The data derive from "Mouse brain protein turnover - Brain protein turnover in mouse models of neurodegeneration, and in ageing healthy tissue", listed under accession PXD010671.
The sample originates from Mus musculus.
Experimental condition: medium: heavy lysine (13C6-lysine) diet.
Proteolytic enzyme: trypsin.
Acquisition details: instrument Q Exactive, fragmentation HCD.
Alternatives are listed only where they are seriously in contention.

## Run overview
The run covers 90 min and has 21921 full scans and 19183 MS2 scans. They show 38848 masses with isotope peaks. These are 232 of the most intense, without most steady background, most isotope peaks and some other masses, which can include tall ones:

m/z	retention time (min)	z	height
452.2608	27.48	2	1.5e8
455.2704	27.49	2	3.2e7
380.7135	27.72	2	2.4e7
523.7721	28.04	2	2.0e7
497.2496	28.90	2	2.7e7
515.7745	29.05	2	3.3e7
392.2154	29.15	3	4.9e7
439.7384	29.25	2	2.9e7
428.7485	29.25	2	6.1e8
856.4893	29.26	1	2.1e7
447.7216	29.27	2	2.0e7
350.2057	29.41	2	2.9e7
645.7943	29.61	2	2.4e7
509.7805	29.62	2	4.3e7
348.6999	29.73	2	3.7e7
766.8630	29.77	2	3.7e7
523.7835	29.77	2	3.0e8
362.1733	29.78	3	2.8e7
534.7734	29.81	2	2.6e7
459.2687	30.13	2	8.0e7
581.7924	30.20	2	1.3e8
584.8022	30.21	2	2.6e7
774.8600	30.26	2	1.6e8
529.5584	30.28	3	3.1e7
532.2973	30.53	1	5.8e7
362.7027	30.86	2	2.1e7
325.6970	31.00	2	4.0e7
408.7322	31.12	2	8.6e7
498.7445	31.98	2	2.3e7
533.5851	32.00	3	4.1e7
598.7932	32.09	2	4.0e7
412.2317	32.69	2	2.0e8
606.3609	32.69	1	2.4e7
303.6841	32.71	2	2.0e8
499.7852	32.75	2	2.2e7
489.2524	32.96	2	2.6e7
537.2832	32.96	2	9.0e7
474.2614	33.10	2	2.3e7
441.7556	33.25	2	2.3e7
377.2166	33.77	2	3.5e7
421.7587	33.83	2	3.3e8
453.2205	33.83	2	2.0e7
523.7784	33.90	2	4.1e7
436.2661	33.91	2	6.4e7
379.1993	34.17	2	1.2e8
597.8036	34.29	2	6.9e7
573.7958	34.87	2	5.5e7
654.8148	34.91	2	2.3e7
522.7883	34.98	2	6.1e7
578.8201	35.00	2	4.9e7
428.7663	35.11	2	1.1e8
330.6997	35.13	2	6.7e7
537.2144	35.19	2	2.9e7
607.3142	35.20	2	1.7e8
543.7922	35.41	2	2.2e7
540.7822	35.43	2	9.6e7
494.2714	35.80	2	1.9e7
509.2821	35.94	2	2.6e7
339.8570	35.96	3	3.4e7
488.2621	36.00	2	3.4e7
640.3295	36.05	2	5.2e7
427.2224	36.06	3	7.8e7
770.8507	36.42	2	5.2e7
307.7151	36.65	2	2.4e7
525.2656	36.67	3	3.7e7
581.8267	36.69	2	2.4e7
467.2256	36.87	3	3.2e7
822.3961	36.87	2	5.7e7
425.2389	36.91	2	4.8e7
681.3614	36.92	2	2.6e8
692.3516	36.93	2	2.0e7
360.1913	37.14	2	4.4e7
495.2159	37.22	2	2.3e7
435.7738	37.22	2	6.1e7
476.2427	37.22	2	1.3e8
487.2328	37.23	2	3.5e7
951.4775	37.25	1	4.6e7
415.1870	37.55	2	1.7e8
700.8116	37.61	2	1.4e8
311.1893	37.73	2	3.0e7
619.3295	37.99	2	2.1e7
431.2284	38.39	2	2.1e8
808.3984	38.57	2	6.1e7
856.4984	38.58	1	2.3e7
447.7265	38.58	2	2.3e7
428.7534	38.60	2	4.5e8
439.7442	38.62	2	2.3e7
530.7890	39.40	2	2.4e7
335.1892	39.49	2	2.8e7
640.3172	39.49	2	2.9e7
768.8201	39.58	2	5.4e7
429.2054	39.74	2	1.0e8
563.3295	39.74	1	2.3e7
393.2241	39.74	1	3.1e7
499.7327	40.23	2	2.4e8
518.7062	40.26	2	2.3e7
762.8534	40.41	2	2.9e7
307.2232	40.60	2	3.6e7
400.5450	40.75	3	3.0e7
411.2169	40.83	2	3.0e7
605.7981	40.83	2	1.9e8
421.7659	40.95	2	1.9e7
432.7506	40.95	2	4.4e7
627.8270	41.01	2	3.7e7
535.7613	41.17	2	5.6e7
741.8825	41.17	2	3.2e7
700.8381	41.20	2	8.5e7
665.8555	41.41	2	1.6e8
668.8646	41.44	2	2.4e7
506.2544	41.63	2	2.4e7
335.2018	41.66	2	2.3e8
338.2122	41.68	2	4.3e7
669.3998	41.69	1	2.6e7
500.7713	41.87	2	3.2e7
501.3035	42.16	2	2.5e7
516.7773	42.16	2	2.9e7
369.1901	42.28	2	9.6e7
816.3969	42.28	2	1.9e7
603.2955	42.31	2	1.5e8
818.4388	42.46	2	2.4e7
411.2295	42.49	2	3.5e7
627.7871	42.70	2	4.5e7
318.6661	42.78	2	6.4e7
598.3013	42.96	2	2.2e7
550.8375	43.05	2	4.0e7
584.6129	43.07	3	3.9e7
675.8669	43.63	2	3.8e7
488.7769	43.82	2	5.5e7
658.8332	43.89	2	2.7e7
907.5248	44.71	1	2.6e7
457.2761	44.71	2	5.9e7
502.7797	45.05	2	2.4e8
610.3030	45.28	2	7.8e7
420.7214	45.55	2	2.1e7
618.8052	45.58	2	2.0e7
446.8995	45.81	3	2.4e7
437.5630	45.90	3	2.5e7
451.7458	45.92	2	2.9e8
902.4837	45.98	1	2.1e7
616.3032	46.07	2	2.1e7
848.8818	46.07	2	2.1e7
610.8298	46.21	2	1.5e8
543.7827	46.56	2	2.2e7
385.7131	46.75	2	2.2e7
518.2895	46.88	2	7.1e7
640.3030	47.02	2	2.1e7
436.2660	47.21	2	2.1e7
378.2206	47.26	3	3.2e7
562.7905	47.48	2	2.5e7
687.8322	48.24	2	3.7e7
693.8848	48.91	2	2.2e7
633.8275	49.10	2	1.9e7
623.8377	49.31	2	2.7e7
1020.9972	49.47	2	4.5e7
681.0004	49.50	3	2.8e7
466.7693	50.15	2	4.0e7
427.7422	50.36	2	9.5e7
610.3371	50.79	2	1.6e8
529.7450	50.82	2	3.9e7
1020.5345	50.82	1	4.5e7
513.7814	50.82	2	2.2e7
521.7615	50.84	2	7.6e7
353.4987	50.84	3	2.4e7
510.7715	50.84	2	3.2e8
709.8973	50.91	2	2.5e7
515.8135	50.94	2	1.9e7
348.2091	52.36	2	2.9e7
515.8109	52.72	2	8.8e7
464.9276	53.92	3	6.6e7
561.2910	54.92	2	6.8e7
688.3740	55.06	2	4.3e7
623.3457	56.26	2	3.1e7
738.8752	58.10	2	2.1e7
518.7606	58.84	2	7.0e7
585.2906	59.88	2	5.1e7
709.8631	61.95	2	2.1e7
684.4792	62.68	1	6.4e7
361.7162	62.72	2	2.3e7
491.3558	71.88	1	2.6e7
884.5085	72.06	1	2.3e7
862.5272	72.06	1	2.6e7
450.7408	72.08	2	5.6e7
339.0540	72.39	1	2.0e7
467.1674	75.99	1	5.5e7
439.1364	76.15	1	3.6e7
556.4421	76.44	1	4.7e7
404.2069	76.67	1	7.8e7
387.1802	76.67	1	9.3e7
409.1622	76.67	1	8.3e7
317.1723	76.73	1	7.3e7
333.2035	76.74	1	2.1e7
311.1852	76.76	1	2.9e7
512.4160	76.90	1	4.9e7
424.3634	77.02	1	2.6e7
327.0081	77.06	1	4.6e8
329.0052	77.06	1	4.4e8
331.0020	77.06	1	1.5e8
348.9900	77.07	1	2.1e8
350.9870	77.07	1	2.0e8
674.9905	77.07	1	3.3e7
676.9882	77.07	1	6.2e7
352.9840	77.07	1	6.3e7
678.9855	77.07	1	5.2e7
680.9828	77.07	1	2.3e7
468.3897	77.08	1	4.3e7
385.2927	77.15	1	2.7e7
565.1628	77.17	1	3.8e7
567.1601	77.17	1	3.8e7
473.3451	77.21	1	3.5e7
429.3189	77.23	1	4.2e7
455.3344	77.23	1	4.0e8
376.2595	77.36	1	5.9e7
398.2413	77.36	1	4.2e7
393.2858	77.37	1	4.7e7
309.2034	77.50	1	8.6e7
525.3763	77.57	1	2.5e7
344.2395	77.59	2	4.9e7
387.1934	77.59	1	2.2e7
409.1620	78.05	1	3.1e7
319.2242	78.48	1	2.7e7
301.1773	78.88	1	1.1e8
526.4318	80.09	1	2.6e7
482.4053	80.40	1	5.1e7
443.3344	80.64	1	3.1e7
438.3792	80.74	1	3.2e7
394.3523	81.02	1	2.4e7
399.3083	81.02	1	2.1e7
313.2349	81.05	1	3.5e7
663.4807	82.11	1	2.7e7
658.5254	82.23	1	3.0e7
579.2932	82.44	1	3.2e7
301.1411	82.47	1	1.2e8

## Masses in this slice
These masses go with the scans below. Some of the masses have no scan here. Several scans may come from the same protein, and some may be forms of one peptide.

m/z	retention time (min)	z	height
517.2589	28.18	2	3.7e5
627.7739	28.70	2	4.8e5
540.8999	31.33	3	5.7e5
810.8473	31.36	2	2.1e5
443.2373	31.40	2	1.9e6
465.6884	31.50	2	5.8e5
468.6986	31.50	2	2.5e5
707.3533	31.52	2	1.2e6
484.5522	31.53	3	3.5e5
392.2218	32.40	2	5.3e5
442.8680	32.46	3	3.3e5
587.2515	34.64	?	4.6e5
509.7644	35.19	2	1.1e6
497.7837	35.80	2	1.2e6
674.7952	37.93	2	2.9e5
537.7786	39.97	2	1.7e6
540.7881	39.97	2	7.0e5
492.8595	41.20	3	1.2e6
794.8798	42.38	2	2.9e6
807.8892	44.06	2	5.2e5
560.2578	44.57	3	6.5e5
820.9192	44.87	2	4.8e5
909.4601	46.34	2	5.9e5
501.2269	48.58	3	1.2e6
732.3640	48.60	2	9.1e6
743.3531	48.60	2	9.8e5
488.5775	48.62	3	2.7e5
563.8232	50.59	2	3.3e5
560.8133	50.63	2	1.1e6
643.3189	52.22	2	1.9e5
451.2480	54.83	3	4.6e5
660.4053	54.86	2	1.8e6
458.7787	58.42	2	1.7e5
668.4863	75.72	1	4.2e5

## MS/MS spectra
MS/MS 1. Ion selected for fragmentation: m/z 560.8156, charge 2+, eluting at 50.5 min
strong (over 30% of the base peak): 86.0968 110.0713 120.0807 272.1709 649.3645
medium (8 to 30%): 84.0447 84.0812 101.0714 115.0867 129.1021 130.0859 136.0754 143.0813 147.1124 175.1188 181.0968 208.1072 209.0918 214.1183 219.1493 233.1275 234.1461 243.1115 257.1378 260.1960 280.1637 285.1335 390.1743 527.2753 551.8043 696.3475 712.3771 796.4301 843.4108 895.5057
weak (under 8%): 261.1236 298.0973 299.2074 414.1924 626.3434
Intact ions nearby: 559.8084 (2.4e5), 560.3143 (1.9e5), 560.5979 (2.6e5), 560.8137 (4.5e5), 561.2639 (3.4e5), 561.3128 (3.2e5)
Matches:
#1 QPVFGANFIK (confidence 0.90)
From: WW domain-binding protein 2 (Wbp2, P97765)
Interpreted peaks: y(1) (147.1124); y(2) (260.1960); y(6) (649.3645); y(7) (796.4301); y(8) (895.5057); y(1)-H2O (129.1021); y(1)-NH3 (130.0859); b(2)-H2O (208.1072); b(2)-NH3 (209.0918); b(7)-H2O (696.3475); b(8)-H2O (843.4108); a(1) (101.0714); precursor-H2O(2+) (551.8043); internal FGAN (390.1743); imm. Q-NH3 (84.0447); imm. K-NH3 (84.0812); imm. L/I (86.0968); imm. F (120.0807)

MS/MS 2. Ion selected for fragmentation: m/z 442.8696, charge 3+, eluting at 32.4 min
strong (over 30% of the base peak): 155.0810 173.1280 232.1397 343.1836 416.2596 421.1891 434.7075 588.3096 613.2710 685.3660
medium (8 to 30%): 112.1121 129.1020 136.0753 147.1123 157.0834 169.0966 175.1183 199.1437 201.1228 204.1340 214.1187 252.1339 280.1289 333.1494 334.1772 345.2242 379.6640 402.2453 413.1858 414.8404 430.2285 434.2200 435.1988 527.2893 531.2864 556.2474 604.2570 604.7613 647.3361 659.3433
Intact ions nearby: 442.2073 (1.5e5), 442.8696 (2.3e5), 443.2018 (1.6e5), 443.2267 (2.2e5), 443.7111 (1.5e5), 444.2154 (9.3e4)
Matches:
#1 VNSDEVGGEALGR with an aluminium ion in place of three protons (+23.958 Da) (unlocalised) (confidence 0.90)
From: Hemoglobin subunit beta-1 (Hbb-b1, P02088) (or a close relative)
Interpreted peaks: y(1) (175.1183); y(2) (232.1397); y(3) (345.2242); y(4) (416.2596); y(7) (659.3433); b(2) (214.1187); y(5)-H2O (527.2893)

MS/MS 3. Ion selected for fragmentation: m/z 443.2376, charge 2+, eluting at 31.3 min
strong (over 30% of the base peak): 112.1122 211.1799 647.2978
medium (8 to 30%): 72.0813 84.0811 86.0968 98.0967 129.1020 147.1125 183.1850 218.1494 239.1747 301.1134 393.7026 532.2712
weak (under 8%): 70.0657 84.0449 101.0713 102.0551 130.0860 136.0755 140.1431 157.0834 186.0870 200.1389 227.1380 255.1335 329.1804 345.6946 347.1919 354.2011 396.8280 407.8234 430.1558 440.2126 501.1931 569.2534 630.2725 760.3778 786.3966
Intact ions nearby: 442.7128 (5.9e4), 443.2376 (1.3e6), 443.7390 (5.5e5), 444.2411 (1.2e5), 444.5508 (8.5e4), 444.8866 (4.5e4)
Matches:
#1 [Delta:H(2)C(2)]-VLDGQEAK (confidence 0.60)
From: Methylglutaconyl-CoA hydratase, mitochondrial (Auh, Q9JLZ3), if the peptide is right
Interpreted peaks: y(1) (147.1125); y(2) (218.1494); y(3) (347.1919); y(5) (532.2712); y(6) (647.2978); y(7) (760.3778); b(2) (239.1747); b(3) (354.2011); y(1)-H2O (129.1020); y(1)-NH3 (130.0860); y(2)-H2O (200.1389); y(3)-H2O (329.1804); y(6)-NH3 (630.2725); a(1) (98.0967); a(2) (211.1799); internal GQ (186.0870); internal DGQ (301.1134); internal DGQE (430.1558); imm. V (72.0813); imm. E-H2O (84.0449); imm. K-NH3 (84.0811); imm. L/I (86.0968); imm. Q (101.0713); imm. E (102.0551)

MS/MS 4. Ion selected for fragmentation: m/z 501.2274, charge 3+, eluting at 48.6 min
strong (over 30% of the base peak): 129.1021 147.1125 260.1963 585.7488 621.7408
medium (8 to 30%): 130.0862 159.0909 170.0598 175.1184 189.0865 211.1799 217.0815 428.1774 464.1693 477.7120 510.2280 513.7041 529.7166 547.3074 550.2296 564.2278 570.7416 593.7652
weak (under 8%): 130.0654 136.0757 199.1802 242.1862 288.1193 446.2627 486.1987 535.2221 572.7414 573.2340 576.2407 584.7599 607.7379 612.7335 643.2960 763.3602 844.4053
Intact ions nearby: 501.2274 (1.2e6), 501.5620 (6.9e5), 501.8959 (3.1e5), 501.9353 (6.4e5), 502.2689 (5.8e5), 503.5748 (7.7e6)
Matches:
#1 SEVPGIFC[Carbamidomethyl]AGADLK, carrying a calcium ion in place of two protons (+37.947 Da) at an undetermined site (confidence 0.40)
From: Methylglutaconyl-CoA hydratase, mitochondrial (Auh, Q9JLZ3), if the peptide is right
Interpreted peaks: y(1) (147.1125); y(2) (260.1963); y(11)(2+) (593.7652); y(12)(2+) (643.2960); b(2) (217.0815); y(1)-H2O (129.1021); y(1)-NH3 (130.0862); y(2)-H2O (242.1862); y(11)-H2O(2+) (584.7599); a(2) (189.0865)

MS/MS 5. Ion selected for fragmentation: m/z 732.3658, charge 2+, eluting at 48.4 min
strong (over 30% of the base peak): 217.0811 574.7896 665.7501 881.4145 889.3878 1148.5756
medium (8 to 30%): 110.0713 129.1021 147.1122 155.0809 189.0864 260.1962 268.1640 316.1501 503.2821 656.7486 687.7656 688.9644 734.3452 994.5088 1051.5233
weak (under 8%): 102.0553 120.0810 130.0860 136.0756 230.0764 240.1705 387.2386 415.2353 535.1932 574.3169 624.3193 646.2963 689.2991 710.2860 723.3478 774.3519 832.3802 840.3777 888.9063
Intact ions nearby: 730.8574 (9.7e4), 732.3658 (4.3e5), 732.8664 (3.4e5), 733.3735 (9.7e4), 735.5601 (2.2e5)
Matches:
#1 SEVPGIFC[Carbamidomethyl]AGADLK (confidence 0.99)
From: Methylglutaconyl-CoA hydratase, mitochondrial (Auh, Q9JLZ3)
Interpreted peaks: y(1) (147.1122); y(2) (260.1962); y(5) (503.2821); y(6) (574.3169); y(7) (734.3452); y(8) (881.4145); y(9) (994.5088); y(10) (1051.5233); y(11) (1148.5756); y(11)(2+) (574.7896); y(12)(2+) (624.3193); b(2) (217.0811); b(3) (316.1501); y(1)-H2O (129.1021); y(1)-NH3 (130.0860); a(2) (189.0864); precursor-H2O(2+) (723.3478); internal PG (155.0809); internal PGI (268.1640); internal PGIF (415.2353); internal PGIFC[Carbamidomethyl]A (646.2963); imm. E (102.0553); imm. F (120.0810)

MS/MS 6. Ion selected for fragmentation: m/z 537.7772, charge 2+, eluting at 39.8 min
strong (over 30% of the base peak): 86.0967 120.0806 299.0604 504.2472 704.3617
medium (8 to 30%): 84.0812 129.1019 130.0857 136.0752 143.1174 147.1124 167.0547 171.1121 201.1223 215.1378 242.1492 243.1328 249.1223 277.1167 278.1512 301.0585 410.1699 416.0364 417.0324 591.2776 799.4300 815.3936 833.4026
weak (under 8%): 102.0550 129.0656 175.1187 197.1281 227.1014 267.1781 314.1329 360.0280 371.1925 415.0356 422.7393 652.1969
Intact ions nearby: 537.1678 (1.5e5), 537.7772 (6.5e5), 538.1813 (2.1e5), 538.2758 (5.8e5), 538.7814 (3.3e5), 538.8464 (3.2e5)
Matches:
#1 AGLELSPEMK (confidence 0.99)
From: Calbindin (Calb1, P12658)
Interpreted peaks: y(1) (147.1124); y(2) (278.1512); y(4) (504.2472); y(5) (591.2776); y(6) (704.3617); y(7) (833.4026); b(2) (129.0656); b(3) (242.1492); b(4) (371.1925); y(1)-H2O (129.1019); y(1)-NH3 (130.0857); y(7)-H2O (815.3936); internal GL-CO (143.1174); internal GL (171.1121); internal LS (201.1223); internal LE-CO (215.1378); internal PE (227.1014); internal LE (243.1328); internal SPE (314.1329); imm. K-NH3 (84.0812); imm. L/I (86.0967); imm. E (102.0550)

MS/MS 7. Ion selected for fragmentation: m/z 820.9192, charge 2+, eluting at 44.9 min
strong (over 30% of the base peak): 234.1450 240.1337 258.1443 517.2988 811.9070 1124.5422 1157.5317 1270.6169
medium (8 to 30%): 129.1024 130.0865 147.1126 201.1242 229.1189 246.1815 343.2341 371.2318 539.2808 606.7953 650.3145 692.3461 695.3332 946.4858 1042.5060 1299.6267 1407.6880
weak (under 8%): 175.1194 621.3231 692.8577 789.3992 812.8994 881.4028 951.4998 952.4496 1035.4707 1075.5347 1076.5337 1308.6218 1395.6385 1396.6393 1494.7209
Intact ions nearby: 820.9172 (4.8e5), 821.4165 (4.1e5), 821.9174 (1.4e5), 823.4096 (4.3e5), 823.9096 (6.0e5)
Matches:
#1 DLLSHEDAATLNDVK (confidence 0.90)
From: Calcium uniporter protein, mitochondrial (Mcu, Q3UMR5)
Interpreted peaks: y(1) (147.1126); y(2) (246.1815); y(9) (946.4858); y(10) (1075.5347); y(11)(2+) (606.7953); y(12) (1299.6267); y(12)(2+) (650.3145); b(2) (229.1189); b(6) (695.3332); b(8) (881.4028); b(9) (952.4496); b(13) (1395.6385); b(14) (1494.7209); y(1)-H2O (129.1024); y(1)-NH3 (130.0865); b(10)-H2O (1035.4707); a(2) (201.1242); precursor-H2O(2+) (811.9070); y(10) 13C (1076.5337); b(13) 13C (1396.6393)

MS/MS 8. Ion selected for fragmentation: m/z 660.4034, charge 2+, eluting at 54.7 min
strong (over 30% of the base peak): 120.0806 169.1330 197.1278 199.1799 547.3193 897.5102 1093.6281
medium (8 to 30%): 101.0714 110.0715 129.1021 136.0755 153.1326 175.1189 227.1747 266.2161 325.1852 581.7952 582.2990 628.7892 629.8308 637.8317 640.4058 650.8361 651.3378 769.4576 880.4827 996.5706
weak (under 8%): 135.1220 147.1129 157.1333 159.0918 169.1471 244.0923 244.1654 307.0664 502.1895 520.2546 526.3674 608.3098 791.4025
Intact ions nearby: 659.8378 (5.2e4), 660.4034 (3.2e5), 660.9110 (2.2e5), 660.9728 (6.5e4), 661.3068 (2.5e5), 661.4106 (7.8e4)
Matches:
#1 LLPVQENFLLK[Label:13C(6)] (confidence 0.99)
From: Calbindin (Calb1, P12658) (or a close relative)
Interpreted peaks: y(1) (153.1326); y(2) (266.2161); y(4) (526.3674); y(5) (640.4058); y(6) (769.4576); y(7) (897.5102); y(8) (996.5706); y(9) (1093.6281); y(9)(2+) (547.3193); b(2) (227.1747); y(1)-H2O (135.1220); y(7)-NH3 (880.4827); a(2) (199.1799); internal PV-CO (169.1330); internal PV (197.1278); internal EN (244.0923); internal PVQ (325.1852); imm. Q (101.0714); imm. F (120.0806)

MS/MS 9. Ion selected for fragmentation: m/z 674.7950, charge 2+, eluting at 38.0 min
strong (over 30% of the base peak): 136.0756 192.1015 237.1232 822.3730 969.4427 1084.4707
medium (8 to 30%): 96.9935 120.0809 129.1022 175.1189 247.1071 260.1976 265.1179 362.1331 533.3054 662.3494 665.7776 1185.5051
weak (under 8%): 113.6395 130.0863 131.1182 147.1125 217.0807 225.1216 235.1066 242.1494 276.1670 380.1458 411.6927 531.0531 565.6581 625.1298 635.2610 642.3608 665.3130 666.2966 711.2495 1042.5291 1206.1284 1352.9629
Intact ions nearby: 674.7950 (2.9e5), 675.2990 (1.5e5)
Matches:
#1 YTDFC[Carbamidomethyl]ESGLTR (confidence 0.99)
From: Corticotropin-releasing factor-binding protein (Crhbp, Q60571)
Interpreted peaks: y(1) (175.1189); y(2) (276.1670); y(5) (533.3054); y(6) (662.3494); y(7) (822.3730); y(7)(2+) (411.6927); y(8) (969.4427); y(9) (1084.4707); b(2) (265.1179); b(3) (380.1458); b(2)-H2O (247.1071); b(3)-H2O (362.1331); a(2) (237.1232); internal TD (217.0807); imm. F (120.0809); imm. Y (136.0756)

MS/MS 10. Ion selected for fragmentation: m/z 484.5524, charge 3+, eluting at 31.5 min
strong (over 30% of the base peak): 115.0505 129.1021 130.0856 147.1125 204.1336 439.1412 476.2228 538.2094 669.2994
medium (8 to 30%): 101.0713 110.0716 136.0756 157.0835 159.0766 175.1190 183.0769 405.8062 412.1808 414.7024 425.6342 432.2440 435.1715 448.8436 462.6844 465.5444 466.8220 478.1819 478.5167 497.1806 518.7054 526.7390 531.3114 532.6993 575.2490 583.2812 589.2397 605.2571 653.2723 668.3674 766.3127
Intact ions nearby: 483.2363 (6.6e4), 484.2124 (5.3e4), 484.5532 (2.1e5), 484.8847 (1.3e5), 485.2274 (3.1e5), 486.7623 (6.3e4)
Matches:
#1 GGGDLPNSQEALQK with a calcium ion in place of two protons (+37.947 Da) (unlocalised) (confidence 0.40)
From: Putative hydrolase DDAH2 (Ddah2, Q99LD8), if the peptide is right
Interpreted peaks: y(1) (147.1125); y(9)(2+) (526.7390); y(10)(2+) (583.2812); y(12)(2+) (669.2994); y(13)(3+) (465.5444); b(2) (115.0505); y(1)-H2O (129.1021); y(1)-NH3 (130.0856); y(7)-H2O(2+) (412.1808); imm. Q (101.0713)

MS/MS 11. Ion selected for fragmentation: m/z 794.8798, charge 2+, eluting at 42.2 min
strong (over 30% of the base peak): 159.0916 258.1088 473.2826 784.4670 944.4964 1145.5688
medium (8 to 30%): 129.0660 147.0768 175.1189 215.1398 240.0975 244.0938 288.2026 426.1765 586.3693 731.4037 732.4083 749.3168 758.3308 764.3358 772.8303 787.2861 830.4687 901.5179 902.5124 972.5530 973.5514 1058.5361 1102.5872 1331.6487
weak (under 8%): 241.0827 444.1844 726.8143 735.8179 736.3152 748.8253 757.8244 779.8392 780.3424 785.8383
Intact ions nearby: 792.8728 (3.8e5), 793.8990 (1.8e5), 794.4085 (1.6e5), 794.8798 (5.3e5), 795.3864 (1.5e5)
Matches:
#1 EQWSNC[Carbamidomethyl]PTIGQIR (confidence 0.99)
From: Cathepsin B (Ctsb, P10605)
Interpreted peaks: y(1) (175.1189); y(2) (288.2026); y(4) (473.2826); y(5) (586.3693); y(7) (784.4670); y(8) (944.4964); y(9) (1058.5361); y(10) (1145.5688); y(11) (1331.6487); b(2) (258.1088); b(3) (444.1844); b(2)-H2O (240.0975); b(2)-NH3 (241.0827); b(3)-H2O (426.1765); b(6)-H2O (787.2861); internal TI (215.1398); imm. W (159.0916)

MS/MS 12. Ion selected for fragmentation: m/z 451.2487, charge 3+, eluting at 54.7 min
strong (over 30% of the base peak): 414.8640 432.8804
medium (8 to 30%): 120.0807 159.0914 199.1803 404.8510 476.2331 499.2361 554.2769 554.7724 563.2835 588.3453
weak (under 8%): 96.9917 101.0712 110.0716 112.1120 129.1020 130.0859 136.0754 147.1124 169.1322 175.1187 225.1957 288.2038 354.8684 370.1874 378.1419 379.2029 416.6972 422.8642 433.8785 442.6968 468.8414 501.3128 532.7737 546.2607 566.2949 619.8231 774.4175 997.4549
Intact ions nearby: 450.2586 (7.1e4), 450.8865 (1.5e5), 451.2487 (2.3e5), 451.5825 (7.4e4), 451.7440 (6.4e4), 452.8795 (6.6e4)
Matches:
#1 LLPVQENFLLK, carrying a calcium ion in place of two protons (+37.947 Da) at an undetermined site (confidence 0.40)
From: Calbindin (Calb1, P12658) (or a close relative), if the peptide is right
Interpreted peaks: y(1) (147.1124); y(9)(2+) (563.2835); y(10)(2+) (619.8231); y(1)-H2O (129.1020); y(1)-NH3 (130.0859); y(9)-H2O(2+) (554.2769); y(9)-NH3(2+) (554.7724); a(2) (199.1803); imm. Q (101.0712); imm. F (120.0807)

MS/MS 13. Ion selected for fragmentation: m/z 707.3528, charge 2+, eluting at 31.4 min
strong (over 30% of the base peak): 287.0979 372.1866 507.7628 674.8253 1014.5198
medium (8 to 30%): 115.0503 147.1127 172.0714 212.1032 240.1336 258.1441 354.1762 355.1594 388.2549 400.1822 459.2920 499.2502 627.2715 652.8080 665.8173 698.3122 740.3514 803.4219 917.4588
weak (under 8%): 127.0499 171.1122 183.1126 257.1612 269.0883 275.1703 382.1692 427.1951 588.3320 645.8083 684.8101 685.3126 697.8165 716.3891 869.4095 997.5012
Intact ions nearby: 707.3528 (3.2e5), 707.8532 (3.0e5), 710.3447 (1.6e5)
Matches:
#1 GGGDLPNSQEALQK (confidence 0.99)
From: Putative hydrolase DDAH2 (Ddah2, Q99LD8)
Interpreted peaks: y(1) (147.1127); y(2) (275.1703); y(3) (388.2549); y(4) (459.2920); y(5) (588.3320); y(6) (716.3891); y(7) (803.4219); y(8) (917.4588); y(9) (1014.5198); y(9)(2+) (507.7628); b(2) (115.0503); b(3) (172.0714); b(4) (287.0979); b(5) (400.1822); b(8) (698.3122); y(2)-H2O (257.1612); y(2)-NH3 (258.1441); y(9)-NH3 (997.5012); y(9)-NH3(2+) (499.2502); b(4)-H2O (269.0883); b(5)-H2O (382.1692); a(5) (372.1866); internal PN (212.1032); internal PNSQ (427.1951); internal PNSQEA (627.2715)

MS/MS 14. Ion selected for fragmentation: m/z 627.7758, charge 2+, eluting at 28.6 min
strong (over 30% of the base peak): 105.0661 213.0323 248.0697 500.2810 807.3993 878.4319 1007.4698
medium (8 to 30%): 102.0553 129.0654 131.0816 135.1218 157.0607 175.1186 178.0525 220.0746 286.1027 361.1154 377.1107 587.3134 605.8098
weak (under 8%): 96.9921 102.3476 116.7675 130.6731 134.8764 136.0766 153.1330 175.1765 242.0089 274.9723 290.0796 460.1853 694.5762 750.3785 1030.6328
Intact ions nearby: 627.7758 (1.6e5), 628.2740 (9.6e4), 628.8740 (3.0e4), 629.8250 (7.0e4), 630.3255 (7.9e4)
Matches:
#1 SC[Carbamidomethyl]EAGYSPSYK[Label:13C(6)] (confidence 0.99)
From: Cathepsin B (Ctsb, P10605)
Interpreted peaks: y(1) (153.1330); y(4) (500.2810); y(5) (587.3134); y(6) (750.3785); y(7) (807.3993); y(8) (878.4319); y(9) (1007.4698); b(2) (248.0697); b(3) (377.1107); y(1)-H2O (135.1218); a(2) (220.0746); internal AG (129.0654); internal C[Carbamidomethyl]E (290.0796); internal C[Carbamidomethyl]EA (361.1154); imm. E (102.0553); imm. Y (136.0766)

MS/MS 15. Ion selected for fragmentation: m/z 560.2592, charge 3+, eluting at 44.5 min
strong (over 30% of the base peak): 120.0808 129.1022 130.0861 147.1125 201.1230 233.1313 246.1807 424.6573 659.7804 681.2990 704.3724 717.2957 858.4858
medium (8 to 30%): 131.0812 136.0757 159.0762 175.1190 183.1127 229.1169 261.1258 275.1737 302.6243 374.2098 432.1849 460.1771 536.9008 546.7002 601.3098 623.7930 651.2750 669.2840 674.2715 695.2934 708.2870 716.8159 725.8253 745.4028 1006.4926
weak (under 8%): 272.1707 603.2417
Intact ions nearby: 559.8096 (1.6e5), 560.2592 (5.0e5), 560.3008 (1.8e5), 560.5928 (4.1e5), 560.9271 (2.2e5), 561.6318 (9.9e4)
Relative to scan 7, this peptide measures about 37.93 Da heavier. Recurring here: scan 7's b(2), y(1) and y(2). Shifted by that mass, divided by the ion's charge: that scan's y(12)(2+) to 669.2840.
Matches:
#1 DLLSHEDAATLNDVK + a calcium ion in place of two protons (+37.947 Da) (site open) (confidence 0.90)
From: Calcium uniporter protein, mitochondrial (Mcu, Q3UMR5)
Interpreted peaks: y(1) (147.1125); y(2) (246.1807); y(12)(2+) (669.2840); y(13)(2+) (725.8253); b(2) (229.1169); b(7)(2+) (424.6573); b(8)(2+) (460.1771); b(12)(2+) (659.7804); b(13)(2+) (717.2957); y(1)-H2O (129.1022); y(1)-NH3 (130.0861); y(13)-H2O(2+) (716.8159); b(13)-H2O(2+) (708.2870); a(2) (201.1230)

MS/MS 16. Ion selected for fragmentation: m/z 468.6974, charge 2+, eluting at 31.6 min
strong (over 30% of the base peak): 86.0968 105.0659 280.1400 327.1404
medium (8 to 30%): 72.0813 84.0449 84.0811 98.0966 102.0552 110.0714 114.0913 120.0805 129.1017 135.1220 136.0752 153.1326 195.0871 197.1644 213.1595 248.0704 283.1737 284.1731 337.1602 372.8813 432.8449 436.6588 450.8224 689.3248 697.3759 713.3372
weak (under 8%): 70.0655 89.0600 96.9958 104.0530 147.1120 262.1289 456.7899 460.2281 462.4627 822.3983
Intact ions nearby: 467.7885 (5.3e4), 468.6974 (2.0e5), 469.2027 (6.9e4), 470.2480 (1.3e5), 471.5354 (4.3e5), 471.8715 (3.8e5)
Matches:
#1 SC[Carbamidomethyl]EEFMK[Label:13C(6)] (confidence 0.40)
From: Calbindin (Calb1, P12658), if the peptide is right
Interpreted peaks: y(1) (153.1326); y(2) (284.1731); y(5) (689.3248); b(2) (248.0704); y(1)-H2O (135.1220); imm. E-H2O (84.0449); imm. E (102.0552); imm. M (104.0530); imm. F (120.0805)

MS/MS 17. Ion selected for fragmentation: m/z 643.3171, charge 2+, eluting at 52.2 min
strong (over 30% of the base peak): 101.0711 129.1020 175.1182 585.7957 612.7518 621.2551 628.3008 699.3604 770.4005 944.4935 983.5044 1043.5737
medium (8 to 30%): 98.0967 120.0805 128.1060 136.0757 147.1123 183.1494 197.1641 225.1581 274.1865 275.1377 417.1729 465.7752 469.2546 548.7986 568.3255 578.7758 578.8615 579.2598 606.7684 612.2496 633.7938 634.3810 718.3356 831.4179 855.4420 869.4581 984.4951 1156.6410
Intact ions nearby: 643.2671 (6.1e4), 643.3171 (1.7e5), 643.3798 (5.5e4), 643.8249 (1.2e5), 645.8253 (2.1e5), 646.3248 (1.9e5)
Matches:
#1 SSQNVAMVFFR (confidence 0.99)
From: Corticotropin-releasing factor-binding protein (Crhbp, Q60571)
Interpreted peaks: y(1) (175.1182); y(3) (469.2546); y(4) (568.3255); y(5) (699.3604); y(6) (770.4005); y(7) (869.4581); y(8) (983.5044); b(4) (417.1729); a(3) (275.1377); imm. Q (101.0711); imm. F (120.0805)

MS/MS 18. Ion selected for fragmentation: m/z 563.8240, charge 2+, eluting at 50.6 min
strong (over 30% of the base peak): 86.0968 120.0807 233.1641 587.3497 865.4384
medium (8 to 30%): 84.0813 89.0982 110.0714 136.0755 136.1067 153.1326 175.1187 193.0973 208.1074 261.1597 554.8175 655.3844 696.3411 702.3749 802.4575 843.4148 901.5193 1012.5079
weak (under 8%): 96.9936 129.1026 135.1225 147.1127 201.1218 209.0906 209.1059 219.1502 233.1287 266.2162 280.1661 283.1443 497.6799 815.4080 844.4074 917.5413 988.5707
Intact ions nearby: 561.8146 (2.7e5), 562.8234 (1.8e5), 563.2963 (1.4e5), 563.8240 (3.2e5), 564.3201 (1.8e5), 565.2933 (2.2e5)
Compared with scan 1, this peptide measures about 6.02 Da heavier. Moved by the same mass: scan 1's y(1) to 153.1326, y(2) to 266.2162, y(6) to 655.3844, y(7) to 802.4575, y(8) to 901.5193.
Matches:
#1 QPVFGANFIK[Label:13C(6)] (confidence 0.99)
From: WW domain-binding protein 2 (Wbp2, P97765)
Interpreted peaks: y(1) (153.1326); y(2) (266.2162); y(6) (655.3844); y(7) (802.4575); y(8) (901.5193); y(1)-H2O (135.1225); y(1)-NH3 (136.1067); b(2)-H2O (208.1074); b(2)-NH3 (209.0906); b(7)-H2O (696.3411); b(8)-H2O (843.4148); precursor-H2O(2+) (554.8175); internal FI-CO (233.1641); internal FI (261.1597); imm. L/I (86.0968); imm. F (120.0807)

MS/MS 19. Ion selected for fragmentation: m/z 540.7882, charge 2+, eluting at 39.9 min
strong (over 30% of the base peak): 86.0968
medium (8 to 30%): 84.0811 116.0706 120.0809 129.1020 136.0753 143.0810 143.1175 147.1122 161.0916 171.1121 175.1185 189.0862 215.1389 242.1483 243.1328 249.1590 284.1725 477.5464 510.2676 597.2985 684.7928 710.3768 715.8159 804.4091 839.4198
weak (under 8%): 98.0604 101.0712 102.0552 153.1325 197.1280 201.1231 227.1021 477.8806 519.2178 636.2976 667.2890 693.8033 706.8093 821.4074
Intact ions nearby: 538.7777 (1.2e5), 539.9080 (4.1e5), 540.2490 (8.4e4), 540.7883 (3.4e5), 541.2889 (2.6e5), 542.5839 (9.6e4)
Against scan 6, the neutral mass is about 6.02 Da heavier. The peaks in common include that scan's b(3). Shifted by that mass: that scan's y(1) to 153.1325, y(2) to 284.1725, y(4) to 510.2676, y(5) to 597.2985, y(6) to 710.3768.
Matches:
#1 AGLELSPEMK[Label:13C(6)] (confidence 0.99)
From: Calbindin (Calb1, P12658)
Interpreted peaks: y(1) (153.1325); y(2) (284.1725); y(4) (510.2676); y(5) (597.2985); y(6) (710.3768); y(7) (839.4198); b(3) (242.1483); y(7)-H2O (821.4074); a(2) (101.0712); imm. L/I (86.0968); imm. E (102.0552)

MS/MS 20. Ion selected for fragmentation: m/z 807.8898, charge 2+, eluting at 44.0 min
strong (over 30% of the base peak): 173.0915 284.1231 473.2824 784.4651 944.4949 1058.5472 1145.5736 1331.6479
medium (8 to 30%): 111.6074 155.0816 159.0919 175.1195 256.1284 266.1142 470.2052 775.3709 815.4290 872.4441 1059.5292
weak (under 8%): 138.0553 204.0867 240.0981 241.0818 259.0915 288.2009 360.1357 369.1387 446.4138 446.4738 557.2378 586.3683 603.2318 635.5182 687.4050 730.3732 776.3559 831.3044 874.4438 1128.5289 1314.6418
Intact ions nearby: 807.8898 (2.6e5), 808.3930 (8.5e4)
Compared with scan 11, the neutral mass is about 26.02 Da heavier. Recurring here: that scan's y(2), y(4), y(5), y(7), y(8), y(9), y(10) and y(11). Shifted by that mass: that scan's b(2) to 284.1231, b(3) to 470.2052.
Matches:
#1 [Delta:H(2)C(2)]-EQWSNC[Carbamidomethyl]PTIGQIR (confidence 0.85)
From: Cathepsin B (Ctsb, P10605)
Interpreted peaks: y(1) (175.1195); y(2) (288.2009); y(4) (473.2824); y(5) (586.3683); y(6) (687.4050); y(7) (784.4651); y(8) (944.4949); y(9) (1058.5472); y(10) (1145.5736); y(11) (1331.6479); y(12)(2+) (730.3732); b(2) (284.1231); b(3) (470.2052); b(4) (557.2378); b(6) (831.3044); y(10)-NH3 (1128.5289); y(11)-NH3 (1314.6418); b(2)-H2O (266.1142); a(2) (256.1284); imm. W (159.0919)

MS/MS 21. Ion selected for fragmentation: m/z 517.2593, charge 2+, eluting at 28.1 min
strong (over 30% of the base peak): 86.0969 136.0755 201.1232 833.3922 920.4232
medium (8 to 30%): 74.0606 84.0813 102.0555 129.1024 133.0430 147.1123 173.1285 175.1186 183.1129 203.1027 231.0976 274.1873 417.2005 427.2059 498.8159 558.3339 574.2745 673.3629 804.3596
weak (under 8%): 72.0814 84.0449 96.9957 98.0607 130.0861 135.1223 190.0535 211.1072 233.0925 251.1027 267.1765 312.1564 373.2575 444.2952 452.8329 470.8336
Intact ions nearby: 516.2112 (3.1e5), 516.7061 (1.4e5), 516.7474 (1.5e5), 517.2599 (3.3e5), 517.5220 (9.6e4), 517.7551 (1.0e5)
Matches:
#1 ISC[Carbamidomethyl]DNAVVR (confidence 0.99)
From: Corticotropin-releasing factor-binding protein (Crhbp, Q60571)
Interpreted peaks: y(1) (175.1186); y(2) (274.1873); y(3) (373.2575); y(4) (444.2952); y(5) (558.3339); y(6) (673.3629); y(7) (833.3922); y(7)(2+) (417.2005); y(8) (920.4232); b(2) (201.1232); b(2)-H2O (183.1129); a(2) (173.1285); imm. V (72.0814); imm. L/I (86.0969); imm. C(cam) (133.0430)

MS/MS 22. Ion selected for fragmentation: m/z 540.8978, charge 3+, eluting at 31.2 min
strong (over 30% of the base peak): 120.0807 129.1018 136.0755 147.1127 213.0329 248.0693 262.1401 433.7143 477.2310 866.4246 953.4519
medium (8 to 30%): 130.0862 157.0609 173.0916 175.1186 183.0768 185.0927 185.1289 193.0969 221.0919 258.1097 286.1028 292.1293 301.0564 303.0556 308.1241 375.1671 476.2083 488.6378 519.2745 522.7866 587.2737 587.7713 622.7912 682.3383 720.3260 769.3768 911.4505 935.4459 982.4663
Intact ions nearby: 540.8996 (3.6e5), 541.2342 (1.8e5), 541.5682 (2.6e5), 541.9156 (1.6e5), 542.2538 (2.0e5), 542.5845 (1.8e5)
Relative to scan 14, the neutral mass is about 366.13 Da heavier. Shared peaks include that scan's b(2). Shifted by that mass: that scan's y(1) to 519.2745 (y(4) here), y(4) to 866.4246 (y(7) here), y(5) to 953.4519 (y(8) here).
Matches:
#1 SC[Carbamidomethyl]EAGYSPSYKEDK (confidence 0.99)
From: Cathepsin B (Ctsb, P10605)
Interpreted peaks: y(1) (147.1127); y(2) (262.1401); y(4) (519.2745); y(5) (682.3383); y(6) (769.3768); y(7) (866.4246); y(7)(2+) (433.7143); y(8) (953.4519); y(8)(2+) (477.2310); y(10)(2+) (587.2737); y(11)(2+) (622.7912); b(2) (248.0693); y(1)-H2O (129.1018); y(1)-NH3 (130.0862); y(8)-H2O (935.4459); internal SP (185.0927); internal GY-CO (193.0969); internal GY (221.0919); internal EAG (258.1097); internal AGY (292.1293); internal GYS (308.1241); imm. Y (136.0755); y(10)(2+) 13C (587.7713)

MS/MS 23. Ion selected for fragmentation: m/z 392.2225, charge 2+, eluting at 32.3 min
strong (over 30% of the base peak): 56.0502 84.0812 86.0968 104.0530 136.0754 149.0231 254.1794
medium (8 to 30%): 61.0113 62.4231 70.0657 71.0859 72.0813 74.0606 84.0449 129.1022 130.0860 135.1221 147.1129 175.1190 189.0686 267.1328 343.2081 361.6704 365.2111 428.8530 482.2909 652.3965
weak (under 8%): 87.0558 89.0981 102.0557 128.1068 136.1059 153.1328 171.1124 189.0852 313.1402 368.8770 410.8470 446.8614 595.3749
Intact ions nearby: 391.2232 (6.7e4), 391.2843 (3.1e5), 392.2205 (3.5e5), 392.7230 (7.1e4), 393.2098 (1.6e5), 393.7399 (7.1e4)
Matches:
#1 MGLVETK[Label:13C(6)] (confidence 0.99)
From: Methylglutaconyl-CoA hydratase, mitochondrial (Auh, Q9JLZ3)
Interpreted peaks: y(1) (153.1328); y(2) (254.1794); y(4) (482.2909); y(5) (595.3749); y(6) (652.3965); b(2) (189.0686); y(1)-H2O (135.1221); y(1)-NH3 (136.1059); y(3)-H2O (365.2111); internal GL (171.1124); imm. V (72.0813); imm. T (74.0606); imm. E-H2O (84.0449); imm. L/I (86.0968); imm. E (102.0557); imm. M (104.0530)

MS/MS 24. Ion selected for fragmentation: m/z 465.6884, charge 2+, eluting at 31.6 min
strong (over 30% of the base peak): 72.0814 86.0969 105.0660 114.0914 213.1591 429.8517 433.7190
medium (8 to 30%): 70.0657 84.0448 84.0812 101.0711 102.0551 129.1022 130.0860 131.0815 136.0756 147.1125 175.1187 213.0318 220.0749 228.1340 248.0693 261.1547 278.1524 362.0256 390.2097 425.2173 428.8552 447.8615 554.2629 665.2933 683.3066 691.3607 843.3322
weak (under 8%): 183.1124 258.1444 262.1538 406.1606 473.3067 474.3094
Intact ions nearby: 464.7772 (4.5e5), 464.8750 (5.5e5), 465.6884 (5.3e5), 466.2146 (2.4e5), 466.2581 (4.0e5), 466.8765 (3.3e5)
Matches:
#1 SC[Carbamidomethyl]EEFMK (confidence 0.99)
From: Calbindin (Calb1, P12658)
Interpreted peaks: y(1) (147.1125); y(2) (278.1524); y(3) (425.2173); y(4) (554.2629); y(5) (683.3066); y(6) (843.3322); b(2) (248.0693); y(1)-H2O (129.1022); y(1)-NH3 (130.0860); y(5)-H2O (665.2933); a(2) (220.0749); imm. E-H2O (84.0448); imm. K-NH3 (84.0812); imm. E (102.0551)

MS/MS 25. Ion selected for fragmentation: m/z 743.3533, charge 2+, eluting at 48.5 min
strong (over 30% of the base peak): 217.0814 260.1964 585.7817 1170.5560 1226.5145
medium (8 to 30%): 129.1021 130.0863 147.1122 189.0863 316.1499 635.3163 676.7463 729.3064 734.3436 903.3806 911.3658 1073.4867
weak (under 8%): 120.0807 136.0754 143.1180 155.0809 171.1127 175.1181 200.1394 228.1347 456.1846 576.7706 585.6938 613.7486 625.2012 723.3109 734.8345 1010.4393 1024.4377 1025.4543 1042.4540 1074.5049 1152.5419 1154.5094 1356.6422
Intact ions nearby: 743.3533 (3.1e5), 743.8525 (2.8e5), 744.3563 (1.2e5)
Matches:
#1 SEVPGIFC[Carbamidomethyl]AGADLK, carrying a sodium ion in place of a proton (+21.982 Da) at an undetermined site (confidence 0.40)
From: Methylglutaconyl-CoA hydratase, mitochondrial (Auh, Q9JLZ3), if the peptide is right
Interpreted peaks: y(1) (147.1122); y(2) (260.1964); y(11) (1170.5560); y(11)(2+) (585.7817); y(12)(2+) (635.3163); b(2) (217.0814); b(3) (316.1499); b(12) (1226.5145); y(1)-H2O (129.1021); y(1)-NH3 (130.0863); y(11)-H2O (1152.5419); y(11)-H2O(2+) (576.7706); a(2) (189.0863); precursor-H2O(2+) (734.3436); precursor-NH3(2+) (734.8345); internal GI-CO (143.1180); internal PG (155.0809); internal GI (171.1127); imm. F (120.0807)

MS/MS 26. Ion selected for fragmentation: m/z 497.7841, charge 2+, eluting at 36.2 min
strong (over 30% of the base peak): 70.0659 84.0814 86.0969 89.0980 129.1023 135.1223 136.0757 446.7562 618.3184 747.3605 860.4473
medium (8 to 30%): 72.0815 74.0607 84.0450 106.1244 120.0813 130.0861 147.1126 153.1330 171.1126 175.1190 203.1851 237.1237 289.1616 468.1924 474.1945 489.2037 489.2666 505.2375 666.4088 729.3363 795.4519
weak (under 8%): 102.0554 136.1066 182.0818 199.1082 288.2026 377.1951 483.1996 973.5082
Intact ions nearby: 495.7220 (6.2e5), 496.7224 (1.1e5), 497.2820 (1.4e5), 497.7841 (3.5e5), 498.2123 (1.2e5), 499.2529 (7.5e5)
Matches:
#1 K[Label:13C(6)]LEHYHR[Label:13C(6)] (confidence 0.98)
From: Transmembrane and coiled-coil domains protein 1 (Tmcc1, Q69ZZ6)
Interpreted peaks: y(4) (618.3184); y(5) (747.3605); y(6) (860.4473); precursor-NH3(2+) (489.2666); imm. E-H2O (84.0450); imm. L/I (86.0969); imm. E (102.0554); imm. Y (136.0757)

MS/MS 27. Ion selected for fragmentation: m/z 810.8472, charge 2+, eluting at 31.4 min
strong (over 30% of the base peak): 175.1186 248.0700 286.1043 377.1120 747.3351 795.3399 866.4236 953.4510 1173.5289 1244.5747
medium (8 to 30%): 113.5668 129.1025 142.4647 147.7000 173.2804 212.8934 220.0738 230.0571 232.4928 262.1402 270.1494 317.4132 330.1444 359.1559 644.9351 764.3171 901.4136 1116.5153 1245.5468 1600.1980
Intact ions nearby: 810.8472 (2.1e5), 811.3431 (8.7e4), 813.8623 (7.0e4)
Same neutral mass as scan 22, at another charge and at about the same time. The peaks in common include that scan's b(2), y(2), y(7) and y(8).
Matches:
#1 SC[Carbamidomethyl]EAGYSPSYKEDK (confidence 0.99)
From: Cathepsin B (Ctsb, P10605)
Interpreted peaks: y(2) (262.1402); y(7) (866.4236); y(8) (953.4510); y(9) (1116.5153); y(10) (1173.5289); y(11) (1244.5747); b(2) (248.0700); b(3) (377.1120); y(1)-H2O (129.1025); b(2)-H2O (230.0571); a(2) (220.0738)

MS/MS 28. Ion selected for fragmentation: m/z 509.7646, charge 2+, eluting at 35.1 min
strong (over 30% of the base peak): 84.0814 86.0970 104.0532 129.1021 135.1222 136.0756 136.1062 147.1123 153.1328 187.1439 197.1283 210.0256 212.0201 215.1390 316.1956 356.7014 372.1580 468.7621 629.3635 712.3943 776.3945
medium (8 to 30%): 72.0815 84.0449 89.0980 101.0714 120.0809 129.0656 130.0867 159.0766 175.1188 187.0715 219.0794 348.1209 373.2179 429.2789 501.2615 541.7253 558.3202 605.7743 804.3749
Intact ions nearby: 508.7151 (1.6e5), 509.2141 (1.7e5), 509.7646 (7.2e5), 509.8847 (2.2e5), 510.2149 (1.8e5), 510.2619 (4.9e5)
Matches:
#1 EIM[Oxidation]AEIYK[Label:13C(6)] (confidence 0.99)
From: Cathepsin B (Ctsb, P10605)
Interpreted peaks: y(1) (153.1328); y(2) (316.1956); y(3) (429.2789); y(4) (558.3202); y(5) (629.3635); y(6) (776.3945); y(1)-H2O (135.1222); y(1)-NH3 (136.1062); y(6)-CH4SO (712.3943); b(3)-H2O (372.1580); a(2) (215.1390); internal M[Oxidation]A (219.0794); internal M[Oxidation]AE (348.1209); imm. E-H2O (84.0449); imm. L/I (86.0970); imm. M (104.0532); imm. Y (136.0756)

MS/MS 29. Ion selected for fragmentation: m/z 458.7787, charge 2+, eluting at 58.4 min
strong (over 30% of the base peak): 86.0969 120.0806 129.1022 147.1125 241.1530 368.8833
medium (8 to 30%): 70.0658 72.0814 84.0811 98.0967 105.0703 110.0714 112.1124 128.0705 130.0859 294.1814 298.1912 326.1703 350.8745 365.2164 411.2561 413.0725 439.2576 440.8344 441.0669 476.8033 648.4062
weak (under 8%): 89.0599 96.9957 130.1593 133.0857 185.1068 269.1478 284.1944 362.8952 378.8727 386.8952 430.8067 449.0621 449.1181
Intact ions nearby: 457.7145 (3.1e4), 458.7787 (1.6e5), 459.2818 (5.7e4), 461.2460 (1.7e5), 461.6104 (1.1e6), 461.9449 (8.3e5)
Matches:
#1 [Delta:H(2)C(2)]-LEGLLAFK (confidence 0.90)
From: Methylglutaconyl-CoA hydratase, mitochondrial (Auh, Q9JLZ3)
Interpreted peaks: y(1) (147.1125); y(2) (294.1814); y(3) (365.2164); y(6) (648.4062); b(2) (269.1478); b(3) (326.1703); b(4) (439.2576); y(1)-H2O (129.1022); y(1)-NH3 (130.0859); a(1) (112.1124); a(2) (241.1530); a(4) (411.2561); internal GLL (284.1944); imm. K-NH3 (84.0811); imm. L/I (86.0969); imm. F (120.0806)

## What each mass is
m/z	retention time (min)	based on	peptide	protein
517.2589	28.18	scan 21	ISC[Carbamidomethyl]DNAVVR	Crhbp
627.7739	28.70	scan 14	SC[Carbamidomethyl]EAGYSPSYK[Label:13C(6)]	Ctsb
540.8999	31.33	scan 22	SC[Carbamidomethyl]EAGYSPSYKEDK	Ctsb
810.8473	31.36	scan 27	SC[Carbamidomethyl]EAGYSPSYKEDK	Ctsb
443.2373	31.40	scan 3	[Delta:H(2)C(2)]-VLDGQEAK (uncertain)	Auh, if the peptide is right
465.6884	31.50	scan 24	SC[Carbamidomethyl]EEFMK	Calb1
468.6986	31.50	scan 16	SC[Carbamidomethyl]EEFMK[Label:13C(6)] (only a guess)	Calb1, if the peptide is right
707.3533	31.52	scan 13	GGGDLPNSQEALQK	Ddah2
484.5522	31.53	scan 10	GGGDLPNSQEALQK with a calcium ion in place of two protons (+37.947 Da) (unlocalised) (only a guess)	Ddah2, if the peptide is right
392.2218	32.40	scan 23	MGLVETK[Label:13C(6)]	Auh
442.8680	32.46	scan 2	VNSDEVGGEALGR, carrying an aluminium ion in place of three protons (+23.958 Da) at an undetermined site	Hbb-b1 (or a close relative)
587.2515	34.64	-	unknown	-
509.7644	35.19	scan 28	EIM[Oxidation]AEIYK[Label:13C(6)]	Ctsb
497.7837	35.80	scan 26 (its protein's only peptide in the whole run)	K[Label:13C(6)]LEHYHR[Label:13C(6)]	Tmcc1 (rests on one peptide)
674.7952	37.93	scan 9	YTDFC[Carbamidomethyl]ESGLTR	Crhbp
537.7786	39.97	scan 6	AGLELSPEMK	Calb1
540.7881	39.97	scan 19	AGLELSPEMK[Label:13C(6)]	Calb1
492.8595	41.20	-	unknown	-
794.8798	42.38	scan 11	EQWSNC[Carbamidomethyl]PTIGQIR	Ctsb
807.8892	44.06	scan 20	[Delta:H(2)C(2)]-EQWSNC[Carbamidomethyl]PTIGQIR	Ctsb
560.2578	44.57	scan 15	DLLSHEDAATLNDVK with a calcium ion in place of two protons (+37.947 Da) (unlocalised)	Mcu
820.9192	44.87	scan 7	DLLSHEDAATLNDVK	Mcu
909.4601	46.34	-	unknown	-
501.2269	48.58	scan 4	SEVPGIFC[Carbamidomethyl]AGADLK with a calcium ion in place of two protons (+37.947 Da) (unlocalised) (only a guess)	Auh, if the peptide is right
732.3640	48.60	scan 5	SEVPGIFC[Carbamidomethyl]AGADLK	Auh
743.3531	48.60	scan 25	SEVPGIFC[Carbamidomethyl]AGADLK + a sodium ion in place of a proton (+21.982 Da) (site open) (only a guess)	Auh, if the peptide is right
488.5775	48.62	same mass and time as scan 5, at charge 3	SEVPGIFC[Carbamidomethyl]AGADLK	Auh
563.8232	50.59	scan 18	QPVFGANFIK[Label:13C(6)]	Wbp2
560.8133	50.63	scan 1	QPVFGANFIK	Wbp2
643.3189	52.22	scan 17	SSQNVAMVFFR	Crhbp
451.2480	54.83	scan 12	LLPVQENFLLK, carrying a calcium ion in place of two protons (+37.947 Da) at an undetermined site (only a guess)	Calb1 (or a close relative), if the peptide is right
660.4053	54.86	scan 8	LLPVQENFLLK[Label:13C(6)]	Calb1 (or a close relative)
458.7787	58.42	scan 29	[Delta:H(2)C(2)]-LEGLLAFK	Auh
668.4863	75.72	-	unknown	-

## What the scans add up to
- Scans 5, 23 and 29: 3 peptides of Methylglutaconyl-CoA hydratase, mitochondrial (Auh, Q9JLZ3). These scans cover residues 106-119, 180-186 and 297-304 of its 314 residues. Scans 3, 4 and 25 may belong here too.
- Scans 6, 8, 19 and 24: 3 peptides of Calbindin (Calb1, P12658). These scans cover residues 50-59, 99-105 and 170-180 of its 261 residues. 1 of the peptides could also come from a close relative. Scans 12 and 16 may belong here too.
- Scans 9, 17 and 21: 3 peptides of Corticotropin-releasing factor-binding protein (Crhbp, Q60571). These scans cover residues 137-147, 152-162 and 275-283 of its 322 residues.
- Scans 11, 14, 20, 22, 27 and 28: 4 peptides of Cathepsin B (Ctsb, P10605). These scans cover residues 88-100, 210-223 and 238-245 of its 339 residues.